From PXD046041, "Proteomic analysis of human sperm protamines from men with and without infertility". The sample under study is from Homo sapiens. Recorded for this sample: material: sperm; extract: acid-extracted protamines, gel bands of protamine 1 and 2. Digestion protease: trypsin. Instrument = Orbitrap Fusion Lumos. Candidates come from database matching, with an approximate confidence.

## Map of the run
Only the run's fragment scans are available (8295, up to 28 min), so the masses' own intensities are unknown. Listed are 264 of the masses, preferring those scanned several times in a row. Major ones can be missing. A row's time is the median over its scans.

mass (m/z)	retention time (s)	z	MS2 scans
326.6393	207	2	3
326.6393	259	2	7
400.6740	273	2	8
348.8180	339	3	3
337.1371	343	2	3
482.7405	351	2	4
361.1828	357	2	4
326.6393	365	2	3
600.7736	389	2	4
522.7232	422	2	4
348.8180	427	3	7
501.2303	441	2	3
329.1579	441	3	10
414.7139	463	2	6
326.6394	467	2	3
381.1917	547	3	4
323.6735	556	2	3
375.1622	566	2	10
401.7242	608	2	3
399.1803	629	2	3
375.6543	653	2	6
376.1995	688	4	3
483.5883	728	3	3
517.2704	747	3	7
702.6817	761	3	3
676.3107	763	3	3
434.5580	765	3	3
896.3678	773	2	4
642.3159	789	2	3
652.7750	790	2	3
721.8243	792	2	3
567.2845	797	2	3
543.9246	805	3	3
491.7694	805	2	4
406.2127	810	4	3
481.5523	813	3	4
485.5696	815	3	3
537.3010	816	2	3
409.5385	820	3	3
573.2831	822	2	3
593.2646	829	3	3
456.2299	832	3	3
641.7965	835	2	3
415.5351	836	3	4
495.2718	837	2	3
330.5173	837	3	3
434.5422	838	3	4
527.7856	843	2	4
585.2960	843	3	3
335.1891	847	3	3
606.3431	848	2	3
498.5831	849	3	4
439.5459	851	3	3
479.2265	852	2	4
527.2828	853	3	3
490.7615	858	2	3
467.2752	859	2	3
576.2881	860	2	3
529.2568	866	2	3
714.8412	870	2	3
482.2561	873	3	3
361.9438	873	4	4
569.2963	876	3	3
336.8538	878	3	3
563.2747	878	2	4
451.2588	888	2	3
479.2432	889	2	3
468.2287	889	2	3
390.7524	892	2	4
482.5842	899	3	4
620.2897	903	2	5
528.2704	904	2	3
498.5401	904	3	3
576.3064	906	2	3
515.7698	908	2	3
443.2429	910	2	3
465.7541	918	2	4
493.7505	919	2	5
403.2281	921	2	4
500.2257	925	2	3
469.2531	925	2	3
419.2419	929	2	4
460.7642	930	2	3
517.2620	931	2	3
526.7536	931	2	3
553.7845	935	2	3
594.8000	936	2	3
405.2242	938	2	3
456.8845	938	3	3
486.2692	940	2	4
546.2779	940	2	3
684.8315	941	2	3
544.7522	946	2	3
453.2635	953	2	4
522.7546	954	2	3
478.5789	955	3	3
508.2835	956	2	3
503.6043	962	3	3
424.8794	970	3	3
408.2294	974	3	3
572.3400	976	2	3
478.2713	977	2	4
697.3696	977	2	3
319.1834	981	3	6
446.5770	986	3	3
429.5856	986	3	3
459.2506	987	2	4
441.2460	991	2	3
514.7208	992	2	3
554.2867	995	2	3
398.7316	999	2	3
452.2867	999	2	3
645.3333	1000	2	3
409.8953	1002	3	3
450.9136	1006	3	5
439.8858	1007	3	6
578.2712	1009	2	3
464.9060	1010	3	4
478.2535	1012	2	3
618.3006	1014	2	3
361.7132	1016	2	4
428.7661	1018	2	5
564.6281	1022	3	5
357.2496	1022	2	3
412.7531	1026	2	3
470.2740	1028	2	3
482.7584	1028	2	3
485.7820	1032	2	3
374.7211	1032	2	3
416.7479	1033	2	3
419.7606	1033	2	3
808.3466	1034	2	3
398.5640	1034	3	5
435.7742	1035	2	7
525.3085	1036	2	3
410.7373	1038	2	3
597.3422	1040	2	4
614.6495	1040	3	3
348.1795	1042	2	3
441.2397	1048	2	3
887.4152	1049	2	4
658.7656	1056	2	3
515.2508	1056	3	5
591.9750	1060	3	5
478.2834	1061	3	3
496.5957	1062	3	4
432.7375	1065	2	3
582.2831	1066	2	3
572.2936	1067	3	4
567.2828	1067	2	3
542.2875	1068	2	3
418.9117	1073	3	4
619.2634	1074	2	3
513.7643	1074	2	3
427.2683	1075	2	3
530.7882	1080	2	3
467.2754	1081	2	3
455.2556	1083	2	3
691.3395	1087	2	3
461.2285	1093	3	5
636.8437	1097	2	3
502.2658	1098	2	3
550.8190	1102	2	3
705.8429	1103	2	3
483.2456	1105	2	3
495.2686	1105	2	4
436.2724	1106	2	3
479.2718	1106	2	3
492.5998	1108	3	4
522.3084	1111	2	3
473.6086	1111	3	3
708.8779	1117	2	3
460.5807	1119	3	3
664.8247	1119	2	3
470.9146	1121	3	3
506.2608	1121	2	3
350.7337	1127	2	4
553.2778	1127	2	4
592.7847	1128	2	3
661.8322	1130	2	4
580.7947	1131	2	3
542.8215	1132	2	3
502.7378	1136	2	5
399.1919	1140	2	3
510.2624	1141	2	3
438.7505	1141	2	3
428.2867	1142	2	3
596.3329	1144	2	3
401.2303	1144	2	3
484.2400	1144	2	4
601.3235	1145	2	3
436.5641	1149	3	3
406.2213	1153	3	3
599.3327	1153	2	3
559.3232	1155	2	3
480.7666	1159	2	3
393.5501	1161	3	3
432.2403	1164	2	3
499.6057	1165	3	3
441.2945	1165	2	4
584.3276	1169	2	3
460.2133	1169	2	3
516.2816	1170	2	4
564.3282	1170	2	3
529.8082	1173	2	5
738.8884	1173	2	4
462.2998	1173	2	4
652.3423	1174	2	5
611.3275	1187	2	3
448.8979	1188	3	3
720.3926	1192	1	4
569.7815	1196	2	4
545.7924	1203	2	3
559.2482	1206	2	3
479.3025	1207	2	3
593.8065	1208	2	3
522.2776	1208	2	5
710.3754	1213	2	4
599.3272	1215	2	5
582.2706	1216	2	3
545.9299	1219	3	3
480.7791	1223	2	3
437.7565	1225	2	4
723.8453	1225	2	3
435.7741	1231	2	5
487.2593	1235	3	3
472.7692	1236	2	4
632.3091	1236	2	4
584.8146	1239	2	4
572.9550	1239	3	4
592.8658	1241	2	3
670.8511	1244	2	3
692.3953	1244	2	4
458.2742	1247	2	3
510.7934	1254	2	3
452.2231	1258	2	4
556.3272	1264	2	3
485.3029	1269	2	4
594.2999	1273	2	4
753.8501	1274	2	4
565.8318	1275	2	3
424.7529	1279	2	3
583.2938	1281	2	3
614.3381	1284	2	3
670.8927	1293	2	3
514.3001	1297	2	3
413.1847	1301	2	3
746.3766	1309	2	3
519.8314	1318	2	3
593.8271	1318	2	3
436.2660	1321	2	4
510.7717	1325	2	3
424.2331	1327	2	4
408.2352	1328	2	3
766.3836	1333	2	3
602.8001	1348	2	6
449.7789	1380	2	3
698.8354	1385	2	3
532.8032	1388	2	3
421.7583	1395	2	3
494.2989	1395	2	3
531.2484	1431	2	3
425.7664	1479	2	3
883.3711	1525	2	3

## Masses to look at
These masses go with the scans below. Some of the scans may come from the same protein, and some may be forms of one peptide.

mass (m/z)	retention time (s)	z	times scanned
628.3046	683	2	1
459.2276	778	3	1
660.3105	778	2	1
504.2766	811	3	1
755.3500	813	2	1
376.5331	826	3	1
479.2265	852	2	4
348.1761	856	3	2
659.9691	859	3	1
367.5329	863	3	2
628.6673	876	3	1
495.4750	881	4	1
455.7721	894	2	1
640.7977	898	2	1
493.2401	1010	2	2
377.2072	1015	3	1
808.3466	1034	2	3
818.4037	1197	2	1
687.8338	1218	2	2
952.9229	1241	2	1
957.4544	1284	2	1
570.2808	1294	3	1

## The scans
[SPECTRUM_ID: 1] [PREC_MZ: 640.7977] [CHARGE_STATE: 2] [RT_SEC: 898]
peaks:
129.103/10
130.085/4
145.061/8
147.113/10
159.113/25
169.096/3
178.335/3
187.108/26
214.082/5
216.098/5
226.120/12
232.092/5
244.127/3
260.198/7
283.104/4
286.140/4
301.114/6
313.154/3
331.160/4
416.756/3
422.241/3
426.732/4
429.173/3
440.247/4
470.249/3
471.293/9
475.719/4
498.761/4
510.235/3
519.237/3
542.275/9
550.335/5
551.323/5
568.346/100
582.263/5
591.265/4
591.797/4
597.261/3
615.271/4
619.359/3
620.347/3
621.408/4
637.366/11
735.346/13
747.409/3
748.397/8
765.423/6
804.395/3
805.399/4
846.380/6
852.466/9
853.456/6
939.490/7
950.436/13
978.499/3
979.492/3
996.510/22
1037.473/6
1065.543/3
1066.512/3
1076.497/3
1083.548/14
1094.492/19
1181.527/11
Suggested sequence: VSGSSQS[Phospho]PPNLK, 99%
From: A-kinase anchor protein 3 (AKAP3, O75969)
Assignments: 568.346 -> y5, 187.108 -> b2, 159.113 -> a2, 996.510 -> y10-H3PO4, 1094.492 -> y10, 1083.548 -> y11-H3PO4, 950.436 -> y8, 735.346 -> y6, 226.120 -> b3-H2O, 1181.527 -> y11, 637.366 -> y6-H3PO4, 129.103 -> y1-H2O, 147.113 -> y1, 471.293 -> y4, 852.466 -> y8-H3PO4, 542.275 -> y11-H3PO4++, 145.061 -> int(SG), 939.490 -> y9-H3PO4, 260.198 -> y2, 1037.473 -> y9, 846.380 -> y7-NH3, 765.423 -> y7-H3PO4, 216.098 -> int(SQ), 214.082 -> int(SGS-H2O), 232.092 -> int(SGS), 551.323 -> y5-NH3, 582.263 -> y11-H2O++, 130.085 -> y1-NH3, 615.271 -> b7-H3PO4, 591.265 -> y11++, 331.160 -> b4, 426.732 -> y8-H3PO4++, 475.719 -> y8++, 498.761 -> y10-H3PO4++, 422.241 -> int(PPNL), 244.127 -> b3, 169.096 -> b2-H2O, 510.235 -> y9-H2O++, 313.154 -> b4-H2O, 470.249 -> y9-H3PO4++, 519.237 -> y9++

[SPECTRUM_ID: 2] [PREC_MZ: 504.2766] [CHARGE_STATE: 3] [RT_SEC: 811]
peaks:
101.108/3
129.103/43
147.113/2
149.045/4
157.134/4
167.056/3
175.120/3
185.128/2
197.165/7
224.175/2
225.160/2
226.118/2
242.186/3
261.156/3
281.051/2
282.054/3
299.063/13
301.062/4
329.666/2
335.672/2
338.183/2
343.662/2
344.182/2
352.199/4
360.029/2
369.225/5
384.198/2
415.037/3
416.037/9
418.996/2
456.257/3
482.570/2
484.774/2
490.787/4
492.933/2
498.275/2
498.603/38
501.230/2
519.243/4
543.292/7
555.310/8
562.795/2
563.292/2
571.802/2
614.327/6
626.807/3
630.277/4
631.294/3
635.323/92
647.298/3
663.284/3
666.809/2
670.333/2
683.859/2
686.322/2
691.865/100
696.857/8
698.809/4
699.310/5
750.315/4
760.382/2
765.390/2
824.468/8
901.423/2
Suggested sequence: KLC[Carbamidomethyl]ERPLASSPPR, 99%
From: A-kinase anchor protein 3 (AKAP3, O75969)
Assignments: 691.865 -> y12++, 635.323 -> y11++, 498.603 -> precursor-NH3+++, 555.310 -> y10++, 824.468 -> y8, 543.292 -> y5, 614.327 -> y6, 369.225 -> y3, 490.787 -> y9++, 352.199 -> y3-NH3, 157.134 -> int(LA-CO), 242.186 -> b2, 456.257 -> y4, 626.807 -> y11-NH3++, 175.120 -> y1, 101.108 -> a1, 484.774 -> b8++, 571.802 -> b10++, 384.198 -> b6-NH3++, 344.182 -> b5++, 498.275 -> precursor-H2O+++, 224.175 -> b2-H2O, 185.128 -> int(LA), 335.672 -> b5-NH3++, 670.333 -> b5-NH3, 563.292 -> b10-NH3++, 225.160 -> b2-NH3, 562.795 -> b10-H2O++

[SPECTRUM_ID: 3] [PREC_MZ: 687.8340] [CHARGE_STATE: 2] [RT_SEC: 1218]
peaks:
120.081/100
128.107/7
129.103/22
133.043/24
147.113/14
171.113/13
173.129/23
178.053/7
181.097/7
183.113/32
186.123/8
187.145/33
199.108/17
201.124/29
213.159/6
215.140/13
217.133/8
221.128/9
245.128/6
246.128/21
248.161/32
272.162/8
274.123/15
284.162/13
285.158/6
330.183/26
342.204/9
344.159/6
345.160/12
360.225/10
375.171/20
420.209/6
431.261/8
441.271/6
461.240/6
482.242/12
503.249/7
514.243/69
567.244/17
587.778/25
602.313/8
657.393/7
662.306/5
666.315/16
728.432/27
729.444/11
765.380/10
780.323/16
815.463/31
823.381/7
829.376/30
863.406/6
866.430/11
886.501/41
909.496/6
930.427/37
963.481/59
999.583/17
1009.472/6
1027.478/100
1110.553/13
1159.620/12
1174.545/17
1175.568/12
Suggested sequence: VTFPTYVM[Oxidation]GDTK, 99%
From: Isoform 3 of Calcium-binding tyrosine phosphorylation-regulated protein (CABYR, O75952-3)
Assignments: 1027.478 -> y9, 120.081 -> F immonium, 514.243 -> y9++, 963.481 -> y9-CH4SO, 930.427 -> y8, 183.113 -> b2-H2O, 248.161 -> y2, 829.376 -> y7, 201.124 -> b2, 330.183 -> b3-H2O, 587.778 -> y10++, 173.129 -> a2, 129.103 -> y1-H2O, 567.244 -> y5, 1174.545 -> y10, 199.108 -> int(PT), 666.315 -> y6, 147.113 -> y1, 1110.553 -> y10-CH4SO, 171.113 -> int(PT-CO), 482.242 -> y9-CH4SO++, 866.430 -> y8-CH4SO, 765.380 -> y7-CH4SO, 217.133 -> int(FP-CO), 602.313 -> y6-CH4SO, 181.097 -> int(PT-H2O), 503.249 -> y5-CH4SO, 420.209 -> y4, 245.128 -> int(FP), 1009.472 -> y9-H2O, 461.240 -> int(PTYV)
Another precursor seems to contribute: TLC[Carbamidomethyl]LASPTVANVK/2 at m/z 687.38, with 215.140 -> b2, 360.225 -> y3, 375.171 -> b3, 431.261 -> y4, 728.432 -> y7, 815.463 -> y8, 886.501 -> y9, 999.583 -> y10, 1159.620 -> y11

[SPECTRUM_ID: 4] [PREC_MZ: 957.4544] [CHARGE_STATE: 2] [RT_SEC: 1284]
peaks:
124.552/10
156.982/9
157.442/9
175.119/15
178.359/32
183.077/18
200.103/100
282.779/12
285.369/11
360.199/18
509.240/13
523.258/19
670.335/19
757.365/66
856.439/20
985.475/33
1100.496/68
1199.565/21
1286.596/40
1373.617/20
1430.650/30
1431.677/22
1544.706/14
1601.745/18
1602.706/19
Suggested sequence: AQLGNGSSVDEVSFYANR, 99%
From: A-kinase anchor protein 3 (AKAP3, O75969)
Assignments: 200.103 -> b2, 1100.496 -> y9, 757.365 -> y6, 1286.596 -> y11, 985.475 -> y8, 1430.650 -> y13, 1199.565 -> y10, 1373.617 -> y12, 856.439 -> y7, 523.258 -> y4, 670.335 -> y5, 1601.745 -> y15, 183.077 -> b2-NH3, 360.199 -> y3, 175.119 -> y1, 1544.706 -> y14

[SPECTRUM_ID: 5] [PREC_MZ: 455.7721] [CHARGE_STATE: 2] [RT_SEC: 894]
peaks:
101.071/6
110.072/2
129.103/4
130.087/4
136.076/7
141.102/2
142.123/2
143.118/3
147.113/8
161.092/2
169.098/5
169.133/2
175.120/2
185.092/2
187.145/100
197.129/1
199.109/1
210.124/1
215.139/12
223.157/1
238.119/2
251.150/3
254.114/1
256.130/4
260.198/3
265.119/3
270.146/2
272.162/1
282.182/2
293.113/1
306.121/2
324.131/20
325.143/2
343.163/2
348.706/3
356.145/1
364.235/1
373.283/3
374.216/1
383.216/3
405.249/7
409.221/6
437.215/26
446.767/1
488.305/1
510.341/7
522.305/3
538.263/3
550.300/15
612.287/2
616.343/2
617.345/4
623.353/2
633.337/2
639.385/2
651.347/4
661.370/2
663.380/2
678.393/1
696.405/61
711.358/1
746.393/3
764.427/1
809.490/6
Suggested sequence: TLGEHIIK, 99%
From: A-kinase anchor protein 3 (AKAP3, O75969)
Assignments: 187.145 -> a2, 696.405 -> y6, 437.215 -> int(LGEH), 324.131 -> int(GEH), 215.139 -> b2, 147.113 -> y1, 405.249 -> y7++, 510.341 -> y4, 809.490 -> y7, 129.103 -> y1-H2O, 130.087 -> y1-NH3, 651.347 -> b6, 260.198 -> y2, 538.263 -> b5, 251.150 -> int(HI), 373.283 -> y3, 348.706 -> y6++, 639.385 -> y5, 110.072 -> H immonium, 306.121 -> int(GEH-H2O), 623.353 -> a6, 633.337 -> b6-H2O, 223.157 -> int(HI-CO), 446.767 -> precursor-H2O++, 364.235 -> int(HII), 678.393 -> y6-H2O, 764.427 -> b7, 272.162 -> b3, 197.129 -> b2-H2O

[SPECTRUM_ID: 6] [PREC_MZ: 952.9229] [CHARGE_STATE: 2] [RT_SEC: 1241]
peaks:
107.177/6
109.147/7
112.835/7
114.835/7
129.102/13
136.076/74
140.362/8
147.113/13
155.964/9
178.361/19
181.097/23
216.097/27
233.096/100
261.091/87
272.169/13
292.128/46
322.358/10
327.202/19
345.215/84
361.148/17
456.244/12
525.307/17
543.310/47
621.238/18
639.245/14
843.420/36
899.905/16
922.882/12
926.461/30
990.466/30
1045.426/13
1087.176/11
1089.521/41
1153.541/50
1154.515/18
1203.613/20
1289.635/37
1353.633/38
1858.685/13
Suggested sequence: C[Carbamidomethyl]VYQ[Deamidated]SLYM[Oxidation]GNEPTPTK, 85%
From: A-kinase anchor protein 3 (AKAP3, O75969)
Assignments: 345.215 -> y3, 136.076 -> Y immonium, 1153.541 -> y10, 543.310 -> y5, 1089.521 -> y10-CH4SO, 1353.633 -> y12, 1289.635 -> y12-CH4SO, 843.420 -> y8, 990.466 -> y9, 926.461 -> y9-CH4SO, 327.202 -> y3-H2O, 621.238 -> b5-H2O, 525.307 -> y5-H2O, 639.245 -> b5, 129.102 -> y1-H2O, 147.113 -> y1

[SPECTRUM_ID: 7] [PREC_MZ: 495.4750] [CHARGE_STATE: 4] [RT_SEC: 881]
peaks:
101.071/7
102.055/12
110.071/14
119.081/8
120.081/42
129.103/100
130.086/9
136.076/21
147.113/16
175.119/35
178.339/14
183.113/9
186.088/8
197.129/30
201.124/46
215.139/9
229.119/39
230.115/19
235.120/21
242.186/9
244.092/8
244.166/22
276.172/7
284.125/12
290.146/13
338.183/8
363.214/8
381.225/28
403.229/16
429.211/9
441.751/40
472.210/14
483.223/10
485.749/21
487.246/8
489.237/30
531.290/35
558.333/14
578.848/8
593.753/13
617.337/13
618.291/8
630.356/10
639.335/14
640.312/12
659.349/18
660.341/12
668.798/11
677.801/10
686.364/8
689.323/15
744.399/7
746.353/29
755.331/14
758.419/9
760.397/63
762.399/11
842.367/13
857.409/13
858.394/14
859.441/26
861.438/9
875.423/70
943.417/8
Suggested sequence: FKPGESFGGETSN[Deamidated]SGDPHK, 90%
From: A-kinase anchor protein 3 (AKAP3, O75969)
Assignments: 129.103 -> y1-H2O, 120.081 -> F immonium, 381.225 -> y3, 147.113 -> y1, 472.210 -> y9++, 110.071 -> H immonium, 755.331 -> y7, 842.367 -> y8, 593.753 -> y12++, 102.055 -> E immonium, 640.312 -> y6, 130.086 -> y1-NH3, 363.214 -> y3-H2O, 943.417 -> y9, 276.172 -> b2

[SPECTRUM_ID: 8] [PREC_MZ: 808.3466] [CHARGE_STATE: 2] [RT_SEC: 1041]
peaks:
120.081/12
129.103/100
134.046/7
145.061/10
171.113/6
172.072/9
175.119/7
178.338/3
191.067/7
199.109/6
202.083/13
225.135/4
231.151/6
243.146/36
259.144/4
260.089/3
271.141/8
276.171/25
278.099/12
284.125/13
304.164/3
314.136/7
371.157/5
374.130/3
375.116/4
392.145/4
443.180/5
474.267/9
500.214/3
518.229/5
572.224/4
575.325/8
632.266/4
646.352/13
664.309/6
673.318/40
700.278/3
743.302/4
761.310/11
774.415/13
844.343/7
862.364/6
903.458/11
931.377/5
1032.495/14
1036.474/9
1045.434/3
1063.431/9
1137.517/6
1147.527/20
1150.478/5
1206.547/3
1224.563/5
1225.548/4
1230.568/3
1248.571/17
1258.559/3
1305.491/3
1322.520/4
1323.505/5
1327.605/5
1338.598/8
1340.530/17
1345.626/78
Suggested sequence: FKPGESFGGETSNSGD, 90%
From: A-kinase anchor protein 3 (AKAP3, O75969)
Assignments: 276.171 -> b2, 1340.530 -> y14, 284.125 -> int(PGE), 278.099 -> y3, 120.081 -> F immonium, 1036.474 -> b10, 1338.598 -> b13, 191.067 -> y2, 134.046 -> y1, 1137.517 -> b11, 1224.563 -> b12, 1323.505 -> y14-NH3, 371.157 -> int(PGES), 518.229 -> int(PGESF), 375.116 -> y4-NH3, 392.145 -> y4, 1322.520 -> y14-H2O, 259.144 -> b2-NH3, 374.130 -> y4-H2O, 1206.547 -> b12-H2O, 260.089 -> y3-H2O

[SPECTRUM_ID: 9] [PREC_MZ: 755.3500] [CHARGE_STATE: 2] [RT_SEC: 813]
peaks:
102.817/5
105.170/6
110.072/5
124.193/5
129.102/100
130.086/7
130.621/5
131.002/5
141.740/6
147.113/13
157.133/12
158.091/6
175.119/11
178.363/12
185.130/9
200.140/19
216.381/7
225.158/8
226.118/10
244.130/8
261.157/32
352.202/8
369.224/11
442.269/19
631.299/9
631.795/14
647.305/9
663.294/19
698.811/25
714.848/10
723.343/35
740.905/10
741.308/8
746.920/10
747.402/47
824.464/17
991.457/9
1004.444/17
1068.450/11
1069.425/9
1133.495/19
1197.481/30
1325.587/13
Suggested sequence: LAKEC[Carbamidomethyl]M[Oxidation]LQ[Deamidated]EENK, 80%
From: Protein chibby homolog 2 (CBY2, Q8NA61), if the peptide is right
Assignments: 129.102 -> y1-H2O, 261.157 -> y2, 1197.481 -> y9, 698.811 -> y11++, 442.269 -> b4, 663.294 -> y10++, 1004.444 -> y8-CH4SO, 147.113 -> y1, 1325.587 -> y10, 157.133 -> a2, 1068.450 -> y8, 991.457 -> b8, 185.130 -> b2, 244.130 -> y2-NH3, 130.086 -> y1-NH3

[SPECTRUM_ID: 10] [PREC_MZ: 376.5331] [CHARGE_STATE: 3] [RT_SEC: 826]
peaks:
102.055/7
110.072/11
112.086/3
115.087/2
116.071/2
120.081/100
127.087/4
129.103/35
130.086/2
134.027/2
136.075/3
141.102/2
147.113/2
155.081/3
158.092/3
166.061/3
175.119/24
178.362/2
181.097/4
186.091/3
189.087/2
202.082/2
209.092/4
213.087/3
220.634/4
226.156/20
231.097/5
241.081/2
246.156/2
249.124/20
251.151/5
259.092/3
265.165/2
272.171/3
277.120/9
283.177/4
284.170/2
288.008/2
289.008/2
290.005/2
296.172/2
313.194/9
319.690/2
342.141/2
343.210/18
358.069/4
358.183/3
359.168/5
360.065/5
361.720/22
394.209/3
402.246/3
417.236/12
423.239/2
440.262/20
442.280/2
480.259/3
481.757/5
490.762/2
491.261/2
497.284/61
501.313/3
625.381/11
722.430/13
Suggested sequence: FEEPKGPPAR, 99%
From: Protein chibby homolog 2 (CBY2, Q8NA61)
Assignments: 120.081 -> F immonium, 497.284 -> y5, 175.119 -> y1, 361.720 -> y7++, 249.124 -> a2, 440.262 -> y4, 226.156 -> int(PK), 343.210 -> y3, 722.430 -> y7, 417.236 -> y8-H2O++, 625.381 -> y6, 277.120 -> b2, 313.194 -> y6++, 102.055 -> E immonium, 231.097 -> int(EE-CO), 481.757 -> y9-H2O++, 127.087 -> int(GP-CO), 283.177 -> int(PKG), 220.634 -> y4++, 158.092 -> y1-NH3, 480.259 -> y5-NH3, 259.092 -> int(EE), 155.081 -> int(GP), 112.086 -> R-NH3 immonium, 241.081 -> int(EE-H2O), 491.261 -> y9++ isotope, 246.156 -> y2, 423.239 -> y4-NH3, 490.762 -> y9++

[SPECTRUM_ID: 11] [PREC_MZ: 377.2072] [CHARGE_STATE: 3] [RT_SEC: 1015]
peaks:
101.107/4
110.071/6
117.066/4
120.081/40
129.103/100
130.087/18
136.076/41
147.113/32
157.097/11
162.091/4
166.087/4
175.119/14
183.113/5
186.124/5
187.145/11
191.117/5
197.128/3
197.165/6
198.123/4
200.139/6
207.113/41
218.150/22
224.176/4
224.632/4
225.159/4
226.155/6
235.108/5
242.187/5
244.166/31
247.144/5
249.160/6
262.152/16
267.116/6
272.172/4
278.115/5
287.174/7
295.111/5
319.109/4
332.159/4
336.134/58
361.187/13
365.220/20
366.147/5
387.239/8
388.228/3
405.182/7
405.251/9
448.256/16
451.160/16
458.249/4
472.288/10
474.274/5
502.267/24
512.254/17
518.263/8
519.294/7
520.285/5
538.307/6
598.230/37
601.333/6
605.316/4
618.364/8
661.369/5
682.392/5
Suggested sequence: KLYNVM[Oxidation]FAK, 99%
From: A-kinase anchor protein 3 (AKAP3, O75969)
Assignments: 129.103 -> y1-H2O, 136.076 -> Y immonium, 120.081 -> F immonium, 147.113 -> y1, 502.267 -> b4-NH3, 218.150 -> y2, 365.220 -> y3, 130.087 -> y1-NH3, 512.254 -> y4, 448.256 -> y4-CH4SO, 405.251 -> b3, 618.364 -> b5, 387.239 -> b3-H2O, 519.294 -> b4, 601.333 -> b5-NH3, 200.139 -> y2-H2O, 183.113 -> y3++, 242.187 -> b2, 366.147 -> int(M[Oxidation]FA), 661.369 -> y6-CH4SO, 224.176 -> b2-H2O, 101.107 -> a1, 225.159 -> b2-NH3, 388.228 -> b3-NH3

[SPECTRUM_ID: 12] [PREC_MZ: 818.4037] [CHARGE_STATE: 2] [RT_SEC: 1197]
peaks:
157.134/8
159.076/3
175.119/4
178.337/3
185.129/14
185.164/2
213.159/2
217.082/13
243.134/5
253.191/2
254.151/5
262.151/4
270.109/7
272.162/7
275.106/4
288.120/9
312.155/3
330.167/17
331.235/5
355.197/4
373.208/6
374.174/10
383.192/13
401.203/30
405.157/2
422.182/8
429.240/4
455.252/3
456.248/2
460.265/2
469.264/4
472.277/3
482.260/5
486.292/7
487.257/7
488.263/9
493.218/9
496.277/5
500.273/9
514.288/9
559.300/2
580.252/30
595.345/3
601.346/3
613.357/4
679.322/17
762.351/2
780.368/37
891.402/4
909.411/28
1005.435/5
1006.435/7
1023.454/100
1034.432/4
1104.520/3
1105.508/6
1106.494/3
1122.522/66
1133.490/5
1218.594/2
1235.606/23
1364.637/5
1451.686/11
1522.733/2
Suggested sequence: IASELVNETVSAC[Carbamidomethyl]SR, 99%
From: A-kinase anchor protein 3 (AKAP3, O75969)
Assignments: 1023.454 -> y9, 1122.522 -> y10, 780.368 -> y7, 401.203 -> b4, 580.252 -> y5, 909.411 -> y8, 1235.606 -> y11, 330.167 -> int(SEL), 679.322 -> y6, 185.129 -> b2, 217.082 -> int(SE), 383.192 -> b4-H2O, 1451.686 -> y13, 288.120 -> int(ASE), 493.218 -> y4, 514.288 -> b5, 157.134 -> a2, 422.182 -> y3, 486.292 -> a5, 1006.435 -> y9-NH3, 272.162 -> b3, 270.109 -> int(ASE-H2O), 373.208 -> a4, 496.277 -> b5-H2O, 1005.435 -> y9-H2O, 254.151 -> b3-H2O, 243.134 -> int(EL), 175.119 -> y1, 262.151 -> y2, 891.402 -> y8-H2O, 613.357 -> b6, 312.155 -> int(SEL-H2O), 159.076 -> int(AS), 595.345 -> b6-H2O, 1104.520 -> y10-H2O, 762.351 -> y7-H2O, 185.164 -> int(LV-CO), 213.159 -> int(LV), 456.248 -> int(ELVN), 405.157 -> y3-NH3

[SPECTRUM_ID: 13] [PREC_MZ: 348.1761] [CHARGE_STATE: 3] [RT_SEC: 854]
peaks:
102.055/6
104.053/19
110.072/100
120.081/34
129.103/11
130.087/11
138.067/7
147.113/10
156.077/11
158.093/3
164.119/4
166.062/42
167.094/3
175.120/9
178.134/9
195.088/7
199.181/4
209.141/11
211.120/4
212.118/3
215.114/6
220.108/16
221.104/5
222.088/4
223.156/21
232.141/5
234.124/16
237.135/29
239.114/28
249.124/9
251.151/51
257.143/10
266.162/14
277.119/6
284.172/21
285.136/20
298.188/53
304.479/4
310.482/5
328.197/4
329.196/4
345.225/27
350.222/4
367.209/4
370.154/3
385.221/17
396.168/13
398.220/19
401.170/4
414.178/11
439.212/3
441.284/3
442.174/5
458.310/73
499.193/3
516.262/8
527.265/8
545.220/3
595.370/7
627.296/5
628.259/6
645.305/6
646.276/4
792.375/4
Suggested sequence: LHFEMTHK, 99%
From: A-kinase anchor protein 3 (AKAP3, O75969)
Assignments: 110.072 -> H immonium, 251.151 -> b2, 120.081 -> F immonium, 284.172 -> y2, 223.156 -> a2, 398.220 -> b3, 104.053 -> M immonium, 385.221 -> y3, 266.162 -> y2-H2O, 396.168 -> int(HFE-H2O), 129.103 -> y1-H2O, 414.178 -> int(HFE), 130.087 -> y1-NH3, 147.113 -> y1, 527.265 -> b4, 516.262 -> y4, 645.305 -> y5, 102.055 -> E immonium, 627.296 -> y5-H2O, 310.482 -> y7+++, 367.209 -> y3-H2O, 792.375 -> y6, 370.154 -> int(MTH), 545.220 -> int(HFEM)

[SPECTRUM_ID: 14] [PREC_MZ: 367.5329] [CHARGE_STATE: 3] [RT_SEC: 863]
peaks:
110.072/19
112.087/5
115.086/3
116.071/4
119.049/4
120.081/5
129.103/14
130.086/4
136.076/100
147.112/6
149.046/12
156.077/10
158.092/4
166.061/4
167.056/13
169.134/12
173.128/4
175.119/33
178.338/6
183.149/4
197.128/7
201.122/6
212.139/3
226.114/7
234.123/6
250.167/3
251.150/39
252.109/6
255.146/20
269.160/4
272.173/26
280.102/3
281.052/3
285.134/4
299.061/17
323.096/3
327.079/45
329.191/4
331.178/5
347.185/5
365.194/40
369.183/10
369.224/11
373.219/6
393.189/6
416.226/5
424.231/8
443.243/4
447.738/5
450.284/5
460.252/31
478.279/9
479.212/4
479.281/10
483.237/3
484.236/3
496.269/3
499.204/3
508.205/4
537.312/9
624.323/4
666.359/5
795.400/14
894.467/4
Suggested sequence: LHNLYSTPR, 99%
From: Protein chibby homolog 2 (CBY2, Q8NA61)
Assignments: 136.076 -> Y immonium, 365.194 -> b3, 251.150 -> b2, 175.119 -> y1, 460.252 -> y4, 272.173 -> y2, 255.146 -> y2-NH3, 110.072 -> H immonium, 478.279 -> b4, 373.219 -> y3, 252.109 -> int(HN), 347.185 -> b3-H2O, 112.087 -> R-NH3 immonium, 450.284 -> a4, 158.092 -> y1-NH3

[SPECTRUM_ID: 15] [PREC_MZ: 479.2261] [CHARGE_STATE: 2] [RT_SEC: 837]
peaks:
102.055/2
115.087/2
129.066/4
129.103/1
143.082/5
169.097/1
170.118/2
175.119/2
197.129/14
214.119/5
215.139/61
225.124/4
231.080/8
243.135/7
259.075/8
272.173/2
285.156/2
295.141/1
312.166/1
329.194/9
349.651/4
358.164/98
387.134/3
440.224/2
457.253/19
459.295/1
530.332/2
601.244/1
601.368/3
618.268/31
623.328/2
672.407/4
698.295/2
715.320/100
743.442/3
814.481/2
Suggested sequence: EIPC[Carbamidomethyl]Q[Deamidated]GPR, 99%
From: A-kinase anchor protein 3 (AKAP3, O75969)
Assignments: 715.320 -> y6, 358.164 -> y6++, 215.139 -> a2, 618.268 -> y5, 329.194 -> y3, 243.135 -> b2, 225.124 -> b2-H2O, 349.651 -> y6-NH3++, 387.134 -> int(PC[Carbamidomethyl]Q[Deamidated]), 440.224 -> y4-H2O, 698.295 -> y6-NH3, 272.173 -> y2, 175.119 -> y1, 102.055 -> a1, 601.244 -> y5-NH3, 312.166 -> y3-NH3

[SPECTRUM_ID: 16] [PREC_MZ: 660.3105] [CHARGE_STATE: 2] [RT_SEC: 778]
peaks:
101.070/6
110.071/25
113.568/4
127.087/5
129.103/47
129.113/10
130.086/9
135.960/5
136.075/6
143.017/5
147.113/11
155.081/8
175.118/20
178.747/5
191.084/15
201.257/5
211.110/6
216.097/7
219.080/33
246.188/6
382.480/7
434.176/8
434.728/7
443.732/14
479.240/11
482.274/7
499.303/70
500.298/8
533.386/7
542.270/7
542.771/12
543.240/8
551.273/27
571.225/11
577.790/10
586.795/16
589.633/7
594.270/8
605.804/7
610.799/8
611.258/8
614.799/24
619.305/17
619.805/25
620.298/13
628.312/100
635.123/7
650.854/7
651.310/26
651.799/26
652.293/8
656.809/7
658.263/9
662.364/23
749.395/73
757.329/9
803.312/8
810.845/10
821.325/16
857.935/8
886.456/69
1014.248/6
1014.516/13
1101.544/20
Suggested sequence: M[Oxidation]ASQHSYPLNR, 99%
From: Protein chibby homolog 2 (CBY2, Q8NA61)
Assignments: 628.312 -> precursor-CH4SO++, 749.395 -> y6, 499.303 -> y4, 886.456 -> y7, 219.080 -> b2, 551.273 -> y9++, 651.799 -> precursor-NH3++, 651.310 -> precursor-H2O++, 110.071 -> H immonium, 662.364 -> y5, 1101.544 -> y9, 175.118 -> y1, 586.795 -> y10++, 821.325 -> b7, 191.084 -> a2, 443.732 -> y7++, 1014.516 -> y8, 542.771 -> y9-NH3++, 571.225 -> b5, 129.113 -> R immonium, 577.790 -> y10-H2O++, 658.263 -> b6, 757.329 -> b7-CH4SO, 155.081 -> b2-CH4SO, 803.312 -> b7-H2O, 434.176 -> b4, 216.097 -> int(SQ), 434.728 -> y7-H2O++, 542.270 -> y9-H2O++, 482.274 -> y4-NH3, 101.070 -> Q immonium, 136.075 -> Y immonium

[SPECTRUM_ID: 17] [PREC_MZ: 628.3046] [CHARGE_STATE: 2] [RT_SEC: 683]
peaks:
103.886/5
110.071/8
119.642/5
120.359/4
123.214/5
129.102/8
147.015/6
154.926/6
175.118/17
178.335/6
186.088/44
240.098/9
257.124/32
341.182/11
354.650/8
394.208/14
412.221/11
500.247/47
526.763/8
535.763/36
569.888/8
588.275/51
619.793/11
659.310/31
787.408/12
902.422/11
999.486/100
Suggested sequence: NAAPDKAPGSGDR, 99%
From: A-kinase anchor protein 3 (AKAP3, O75969)
Assignments: 999.486 -> y10, 588.275 -> y6, 500.247 -> y10++, 186.088 -> b2, 535.763 -> y11++, 257.124 -> b3, 659.310 -> y7, 175.118 -> y1, 394.208 -> y8++, 787.408 -> y8, 412.221 -> int(APDK), 619.793 -> precursor-NH3++, 341.182 -> int(PDK), 902.422 -> y9, 240.098 -> b3-NH3, 526.763 -> y11-H2O++

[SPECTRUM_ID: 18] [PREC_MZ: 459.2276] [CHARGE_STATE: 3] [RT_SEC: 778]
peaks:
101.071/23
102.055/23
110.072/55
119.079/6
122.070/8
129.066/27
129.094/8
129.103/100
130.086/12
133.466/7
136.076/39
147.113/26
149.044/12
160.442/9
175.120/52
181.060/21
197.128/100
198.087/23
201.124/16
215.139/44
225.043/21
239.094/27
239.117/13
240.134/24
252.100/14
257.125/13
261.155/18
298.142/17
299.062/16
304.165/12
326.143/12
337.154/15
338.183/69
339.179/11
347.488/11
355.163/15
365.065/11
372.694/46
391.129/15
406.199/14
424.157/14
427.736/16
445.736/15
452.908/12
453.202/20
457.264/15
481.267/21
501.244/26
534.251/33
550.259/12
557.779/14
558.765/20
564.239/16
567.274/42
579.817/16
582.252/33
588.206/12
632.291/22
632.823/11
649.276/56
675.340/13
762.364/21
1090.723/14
Suggested sequence: EINEKIDGSENK, 99%
From: A-kinase anchor protein 3 (AKAP3, O75969)
Assignments: 129.103 -> y1-H2O, 649.276 -> y6, 215.139 -> a2, 567.274 -> y10++, 534.251 -> y5, 147.113 -> y1, 501.244 -> y9-H2O++, 102.055 -> a1, 762.364 -> y7, 558.765 -> y10-NH3++, 261.155 -> y2, 445.736 -> y8++, 239.117 -> y4++, 130.086 -> y1-NH3

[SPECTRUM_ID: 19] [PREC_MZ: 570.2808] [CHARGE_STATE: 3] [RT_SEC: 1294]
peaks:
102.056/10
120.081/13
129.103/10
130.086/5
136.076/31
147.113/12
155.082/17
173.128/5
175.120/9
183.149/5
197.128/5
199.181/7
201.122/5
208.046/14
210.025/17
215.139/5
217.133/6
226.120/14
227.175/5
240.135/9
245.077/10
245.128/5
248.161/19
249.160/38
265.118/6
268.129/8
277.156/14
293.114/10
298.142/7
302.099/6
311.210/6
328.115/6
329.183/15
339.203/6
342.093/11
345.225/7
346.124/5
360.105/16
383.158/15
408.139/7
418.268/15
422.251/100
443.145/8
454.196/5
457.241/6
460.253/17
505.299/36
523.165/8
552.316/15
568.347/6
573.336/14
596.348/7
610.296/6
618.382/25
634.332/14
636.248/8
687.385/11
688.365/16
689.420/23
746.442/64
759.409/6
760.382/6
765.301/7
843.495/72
Suggested sequence: LYEDDETPGALSGLTK, 99%
From: A-kinase anchor protein 3 (AKAP3, O75969)
Assignments: 422.251 -> y9++, 843.495 -> y9, 746.442 -> y8, 249.160 -> a2, 505.299 -> y5, 136.076 -> Y immonium, 618.382 -> y6, 689.420 -> y7, 248.161 -> y2, 155.082 -> int(PG), 360.105 -> int(EDD), 329.183 -> int(GALS), 418.268 -> y4, 277.156 -> b2, 226.120 -> int(PGA), 147.113 -> y1, 342.093 -> int(EDD-H2O), 102.056 -> E immonium, 129.103 -> y1-H2O, 245.077 -> int(ED), 293.114 -> int(YE), 636.248 -> b5, 523.165 -> int(YEDD), 408.139 -> int(YED), 765.301 -> b6, 328.115 -> int(DET-H2O), 265.118 -> int(YE-CO), 339.203 -> int(PGAL), 215.139 -> int(LT), 201.122 -> y4-NH3++, 130.086 -> y1-NH3, 346.124 -> int(DET), 197.128 -> int(LT-H2O)

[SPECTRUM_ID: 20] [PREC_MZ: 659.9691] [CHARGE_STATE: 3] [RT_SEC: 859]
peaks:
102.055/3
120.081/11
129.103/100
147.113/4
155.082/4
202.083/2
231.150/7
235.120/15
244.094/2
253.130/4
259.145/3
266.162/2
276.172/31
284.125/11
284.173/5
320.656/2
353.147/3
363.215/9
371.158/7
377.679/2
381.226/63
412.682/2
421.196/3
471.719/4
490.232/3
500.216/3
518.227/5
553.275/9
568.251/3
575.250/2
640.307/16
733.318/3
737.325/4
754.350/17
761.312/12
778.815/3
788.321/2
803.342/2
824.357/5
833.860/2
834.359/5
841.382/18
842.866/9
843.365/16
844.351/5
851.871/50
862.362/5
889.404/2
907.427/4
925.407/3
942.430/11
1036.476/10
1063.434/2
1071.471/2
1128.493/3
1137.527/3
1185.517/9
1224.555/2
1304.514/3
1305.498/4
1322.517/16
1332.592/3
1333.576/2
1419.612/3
Against scan 7, this peptide measures about 0.99 Da lighter. The peaks in common include that scan's b2, y1, y3 and y6. Shifted by that mass, divided by the ion's charge: scan 7's y7 to 754.350, y8 to 841.382, y9 to 942.430, y9++ to 471.719.
Suggested sequence: FKPGESFGGETSNSGDPHK, 98%
From: A-kinase anchor protein 3 (AKAP3, O75969)
Assignments: 129.103 -> y1-H2O, 381.226 -> y3, 851.871 -> y17++, 276.172 -> b2, 841.382 -> y8, 754.350 -> y7, 640.307 -> y6, 843.365 -> y17-NH3++, 235.120 -> int(PH), 942.430 -> y9, 120.081 -> F immonium, 284.125 -> int(PGE), 1036.476 -> b10, 363.215 -> y3-H2O, 842.866 -> y17-H2O++, 1185.517 -> y12, 553.275 -> y5, 371.158 -> int(PGES), 284.173 -> y2, 518.227 -> int(PGESF), 824.357 -> y8-NH3, 907.427 -> b9, 737.325 -> y7-NH3, 471.719 -> y9++, 147.113 -> y1, 155.082 -> int(PG), 1128.493 -> y11, 421.196 -> y8++, 259.145 -> b2-NH3, 1332.592 -> y13, 925.407 -> y9-NH3, 568.251 -> y17+++, 1137.527 -> b11, 1419.612 -> y14, 102.055 -> E immonium, 733.318 -> b15-NH3++, 377.679 -> y7++, 266.162 -> y2-H2O, 412.682 -> y8-NH3++, 803.342 -> y16++, 1224.555 -> b12, 202.083 -> int(SN), 244.094 -> int(GGE), 1071.471 -> y10, 320.656 -> y6++, 575.250 -> int(PGESFG)

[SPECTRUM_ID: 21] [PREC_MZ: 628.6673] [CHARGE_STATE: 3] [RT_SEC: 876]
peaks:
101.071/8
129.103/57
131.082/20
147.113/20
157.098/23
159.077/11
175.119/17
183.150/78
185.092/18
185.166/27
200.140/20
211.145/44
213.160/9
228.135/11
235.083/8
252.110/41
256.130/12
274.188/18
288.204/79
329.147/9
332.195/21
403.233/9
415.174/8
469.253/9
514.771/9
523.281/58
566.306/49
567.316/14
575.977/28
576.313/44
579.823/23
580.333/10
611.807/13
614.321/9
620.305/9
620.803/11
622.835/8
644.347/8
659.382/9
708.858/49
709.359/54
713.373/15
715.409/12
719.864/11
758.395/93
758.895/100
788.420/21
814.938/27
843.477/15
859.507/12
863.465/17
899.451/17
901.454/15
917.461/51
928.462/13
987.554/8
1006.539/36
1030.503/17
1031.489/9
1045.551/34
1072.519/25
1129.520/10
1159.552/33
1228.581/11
Suggested sequence: SAPIVGDQEQAEKKDLR, 99%
From: A-kinase anchor protein 3 (AKAP3, O75969)
Assignments: 758.895 -> y13++ isotope, 758.395 -> y13++, 288.204 -> y2, 709.359 -> y12++ isotope, 708.858 -> y12++, 576.313 -> y15+++ isotope, 575.977 -> y15+++, 814.938 -> y14++, 131.082 -> a2, 863.465 -> y15++, 175.119 -> y1, 859.507 -> y7, 256.130 -> b3, 159.077 -> b2, 228.135 -> a3, 329.147 -> int(EQA), 403.233 -> y3, 614.321 -> y10-NH3++, 622.835 -> y10++, 987.554 -> y8, 101.071 -> Q immonium
Another precursor seems to contribute: VLKEEGNELVK/2 at m/z 629.36, with 147.113 -> y1, 213.160 -> b2, 788.420 -> y7, 899.451 -> b8, 917.461 -> y8, 1045.551 -> y9

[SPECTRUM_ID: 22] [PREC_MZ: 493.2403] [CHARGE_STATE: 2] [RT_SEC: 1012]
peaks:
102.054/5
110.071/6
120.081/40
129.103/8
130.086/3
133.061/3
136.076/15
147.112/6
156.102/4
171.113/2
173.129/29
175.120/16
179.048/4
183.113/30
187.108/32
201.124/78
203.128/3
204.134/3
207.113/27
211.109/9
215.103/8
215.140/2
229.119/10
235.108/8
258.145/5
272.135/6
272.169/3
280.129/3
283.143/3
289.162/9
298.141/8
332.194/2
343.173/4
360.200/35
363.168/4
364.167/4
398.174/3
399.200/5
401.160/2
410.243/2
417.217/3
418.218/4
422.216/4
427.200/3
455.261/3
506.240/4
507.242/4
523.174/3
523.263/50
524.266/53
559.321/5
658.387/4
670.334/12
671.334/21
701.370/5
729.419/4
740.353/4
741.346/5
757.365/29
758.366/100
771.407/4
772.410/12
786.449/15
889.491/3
Compared with scan 4, this peptide measures about 928.43 Da lighter. Recurring here: scan 4's y1, y3, y4, y5 and y6.
Suggested sequence: EVSFYANR, 99%
From: A-kinase anchor protein 3 (AKAP3, O75969)
Assignments: 201.124 -> a2, 523.263 -> y4, 120.081 -> F immonium, 360.200 -> y3, 187.108 -> int(VS), 757.365 -> y6, 207.113 -> int(SF-CO), 175.120 -> y1, 136.076 -> Y immonium, 670.334 -> y5, 229.119 -> b2, 211.109 -> b2-H2O, 289.162 -> y2, 298.141 -> b3-H2O, 235.108 -> int(SF), 272.135 -> y2-NH3, 102.054 -> a1, 343.173 -> y3-NH3, 506.240 -> y4-NH3, 398.174 -> int(SFY)

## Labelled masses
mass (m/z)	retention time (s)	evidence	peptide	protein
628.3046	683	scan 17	NAAPDKAPGSGDR	AKAP3
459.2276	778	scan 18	EINEKIDGSENK	AKAP3
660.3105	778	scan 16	M[Oxidation]ASQHSYPLNR	CBY2
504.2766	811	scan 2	KLC[Carbamidomethyl]ERPLASSPPR	AKAP3
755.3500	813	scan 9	LAKEC[Carbamidomethyl]M[Oxidation]LQ[Deamidated]EENK (uncertain)	CBY2, if the peptide is right
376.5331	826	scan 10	FEEPKGPPAR	CBY2
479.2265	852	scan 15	EIPC[Carbamidomethyl]Q[Deamidated]GPR	AKAP3
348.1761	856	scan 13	LHFEMTHK	AKAP3
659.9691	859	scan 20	FKPGESFGGETSNSGDPHK	AKAP3
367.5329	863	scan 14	LHNLYSTPR	CBY2
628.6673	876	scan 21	SAPIVGDQEQAEKKDLR	AKAP3
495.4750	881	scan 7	FKPGESFGGETSN[Deamidated]SGDPHK	AKAP3
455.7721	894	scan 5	TLGEHIIK	AKAP3
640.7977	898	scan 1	VSGSSQS[Phospho]PPNLK	AKAP3
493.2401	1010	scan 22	EVSFYANR	AKAP3
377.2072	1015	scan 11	KLYNVM[Oxidation]FAK	AKAP3
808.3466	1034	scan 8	FKPGESFGGETSNSGD	AKAP3
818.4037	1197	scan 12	IASELVNETVSAC[Carbamidomethyl]SR	AKAP3
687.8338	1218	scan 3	VTFPTYVM[Oxidation]GDTK	CABYR
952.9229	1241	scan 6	C[Carbamidomethyl]VYQ[Deamidated]SLYM[Oxidation]GNEPTPTK	AKAP3
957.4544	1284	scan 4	AQLGNGSSVDEVSFYANR	AKAP3
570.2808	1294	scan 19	LYEDDETPGALSGLTK	AKAP3

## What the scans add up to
- Scans 1, 2, 4, 5, 6, 7, 8, 11, 12, 13, 15, 17, 18, 19, 20, 21 and 22: 16 peptides of A-kinase anchor protein 3 (AKAP3, O75969). These scans cover residues 61-79, 97-130, 142-169, 174-213, 380-388, 448-455, 575-591 and 627-655 of its 853 residues.
- Scans 10, 14 and 16: 3 peptides of Protein chibby homolog 2 (CBY2, Q8NA61). These scans cover residues 62-70, 84-94 and 308-317 of its 448 residues. Scan 9 may belong here too.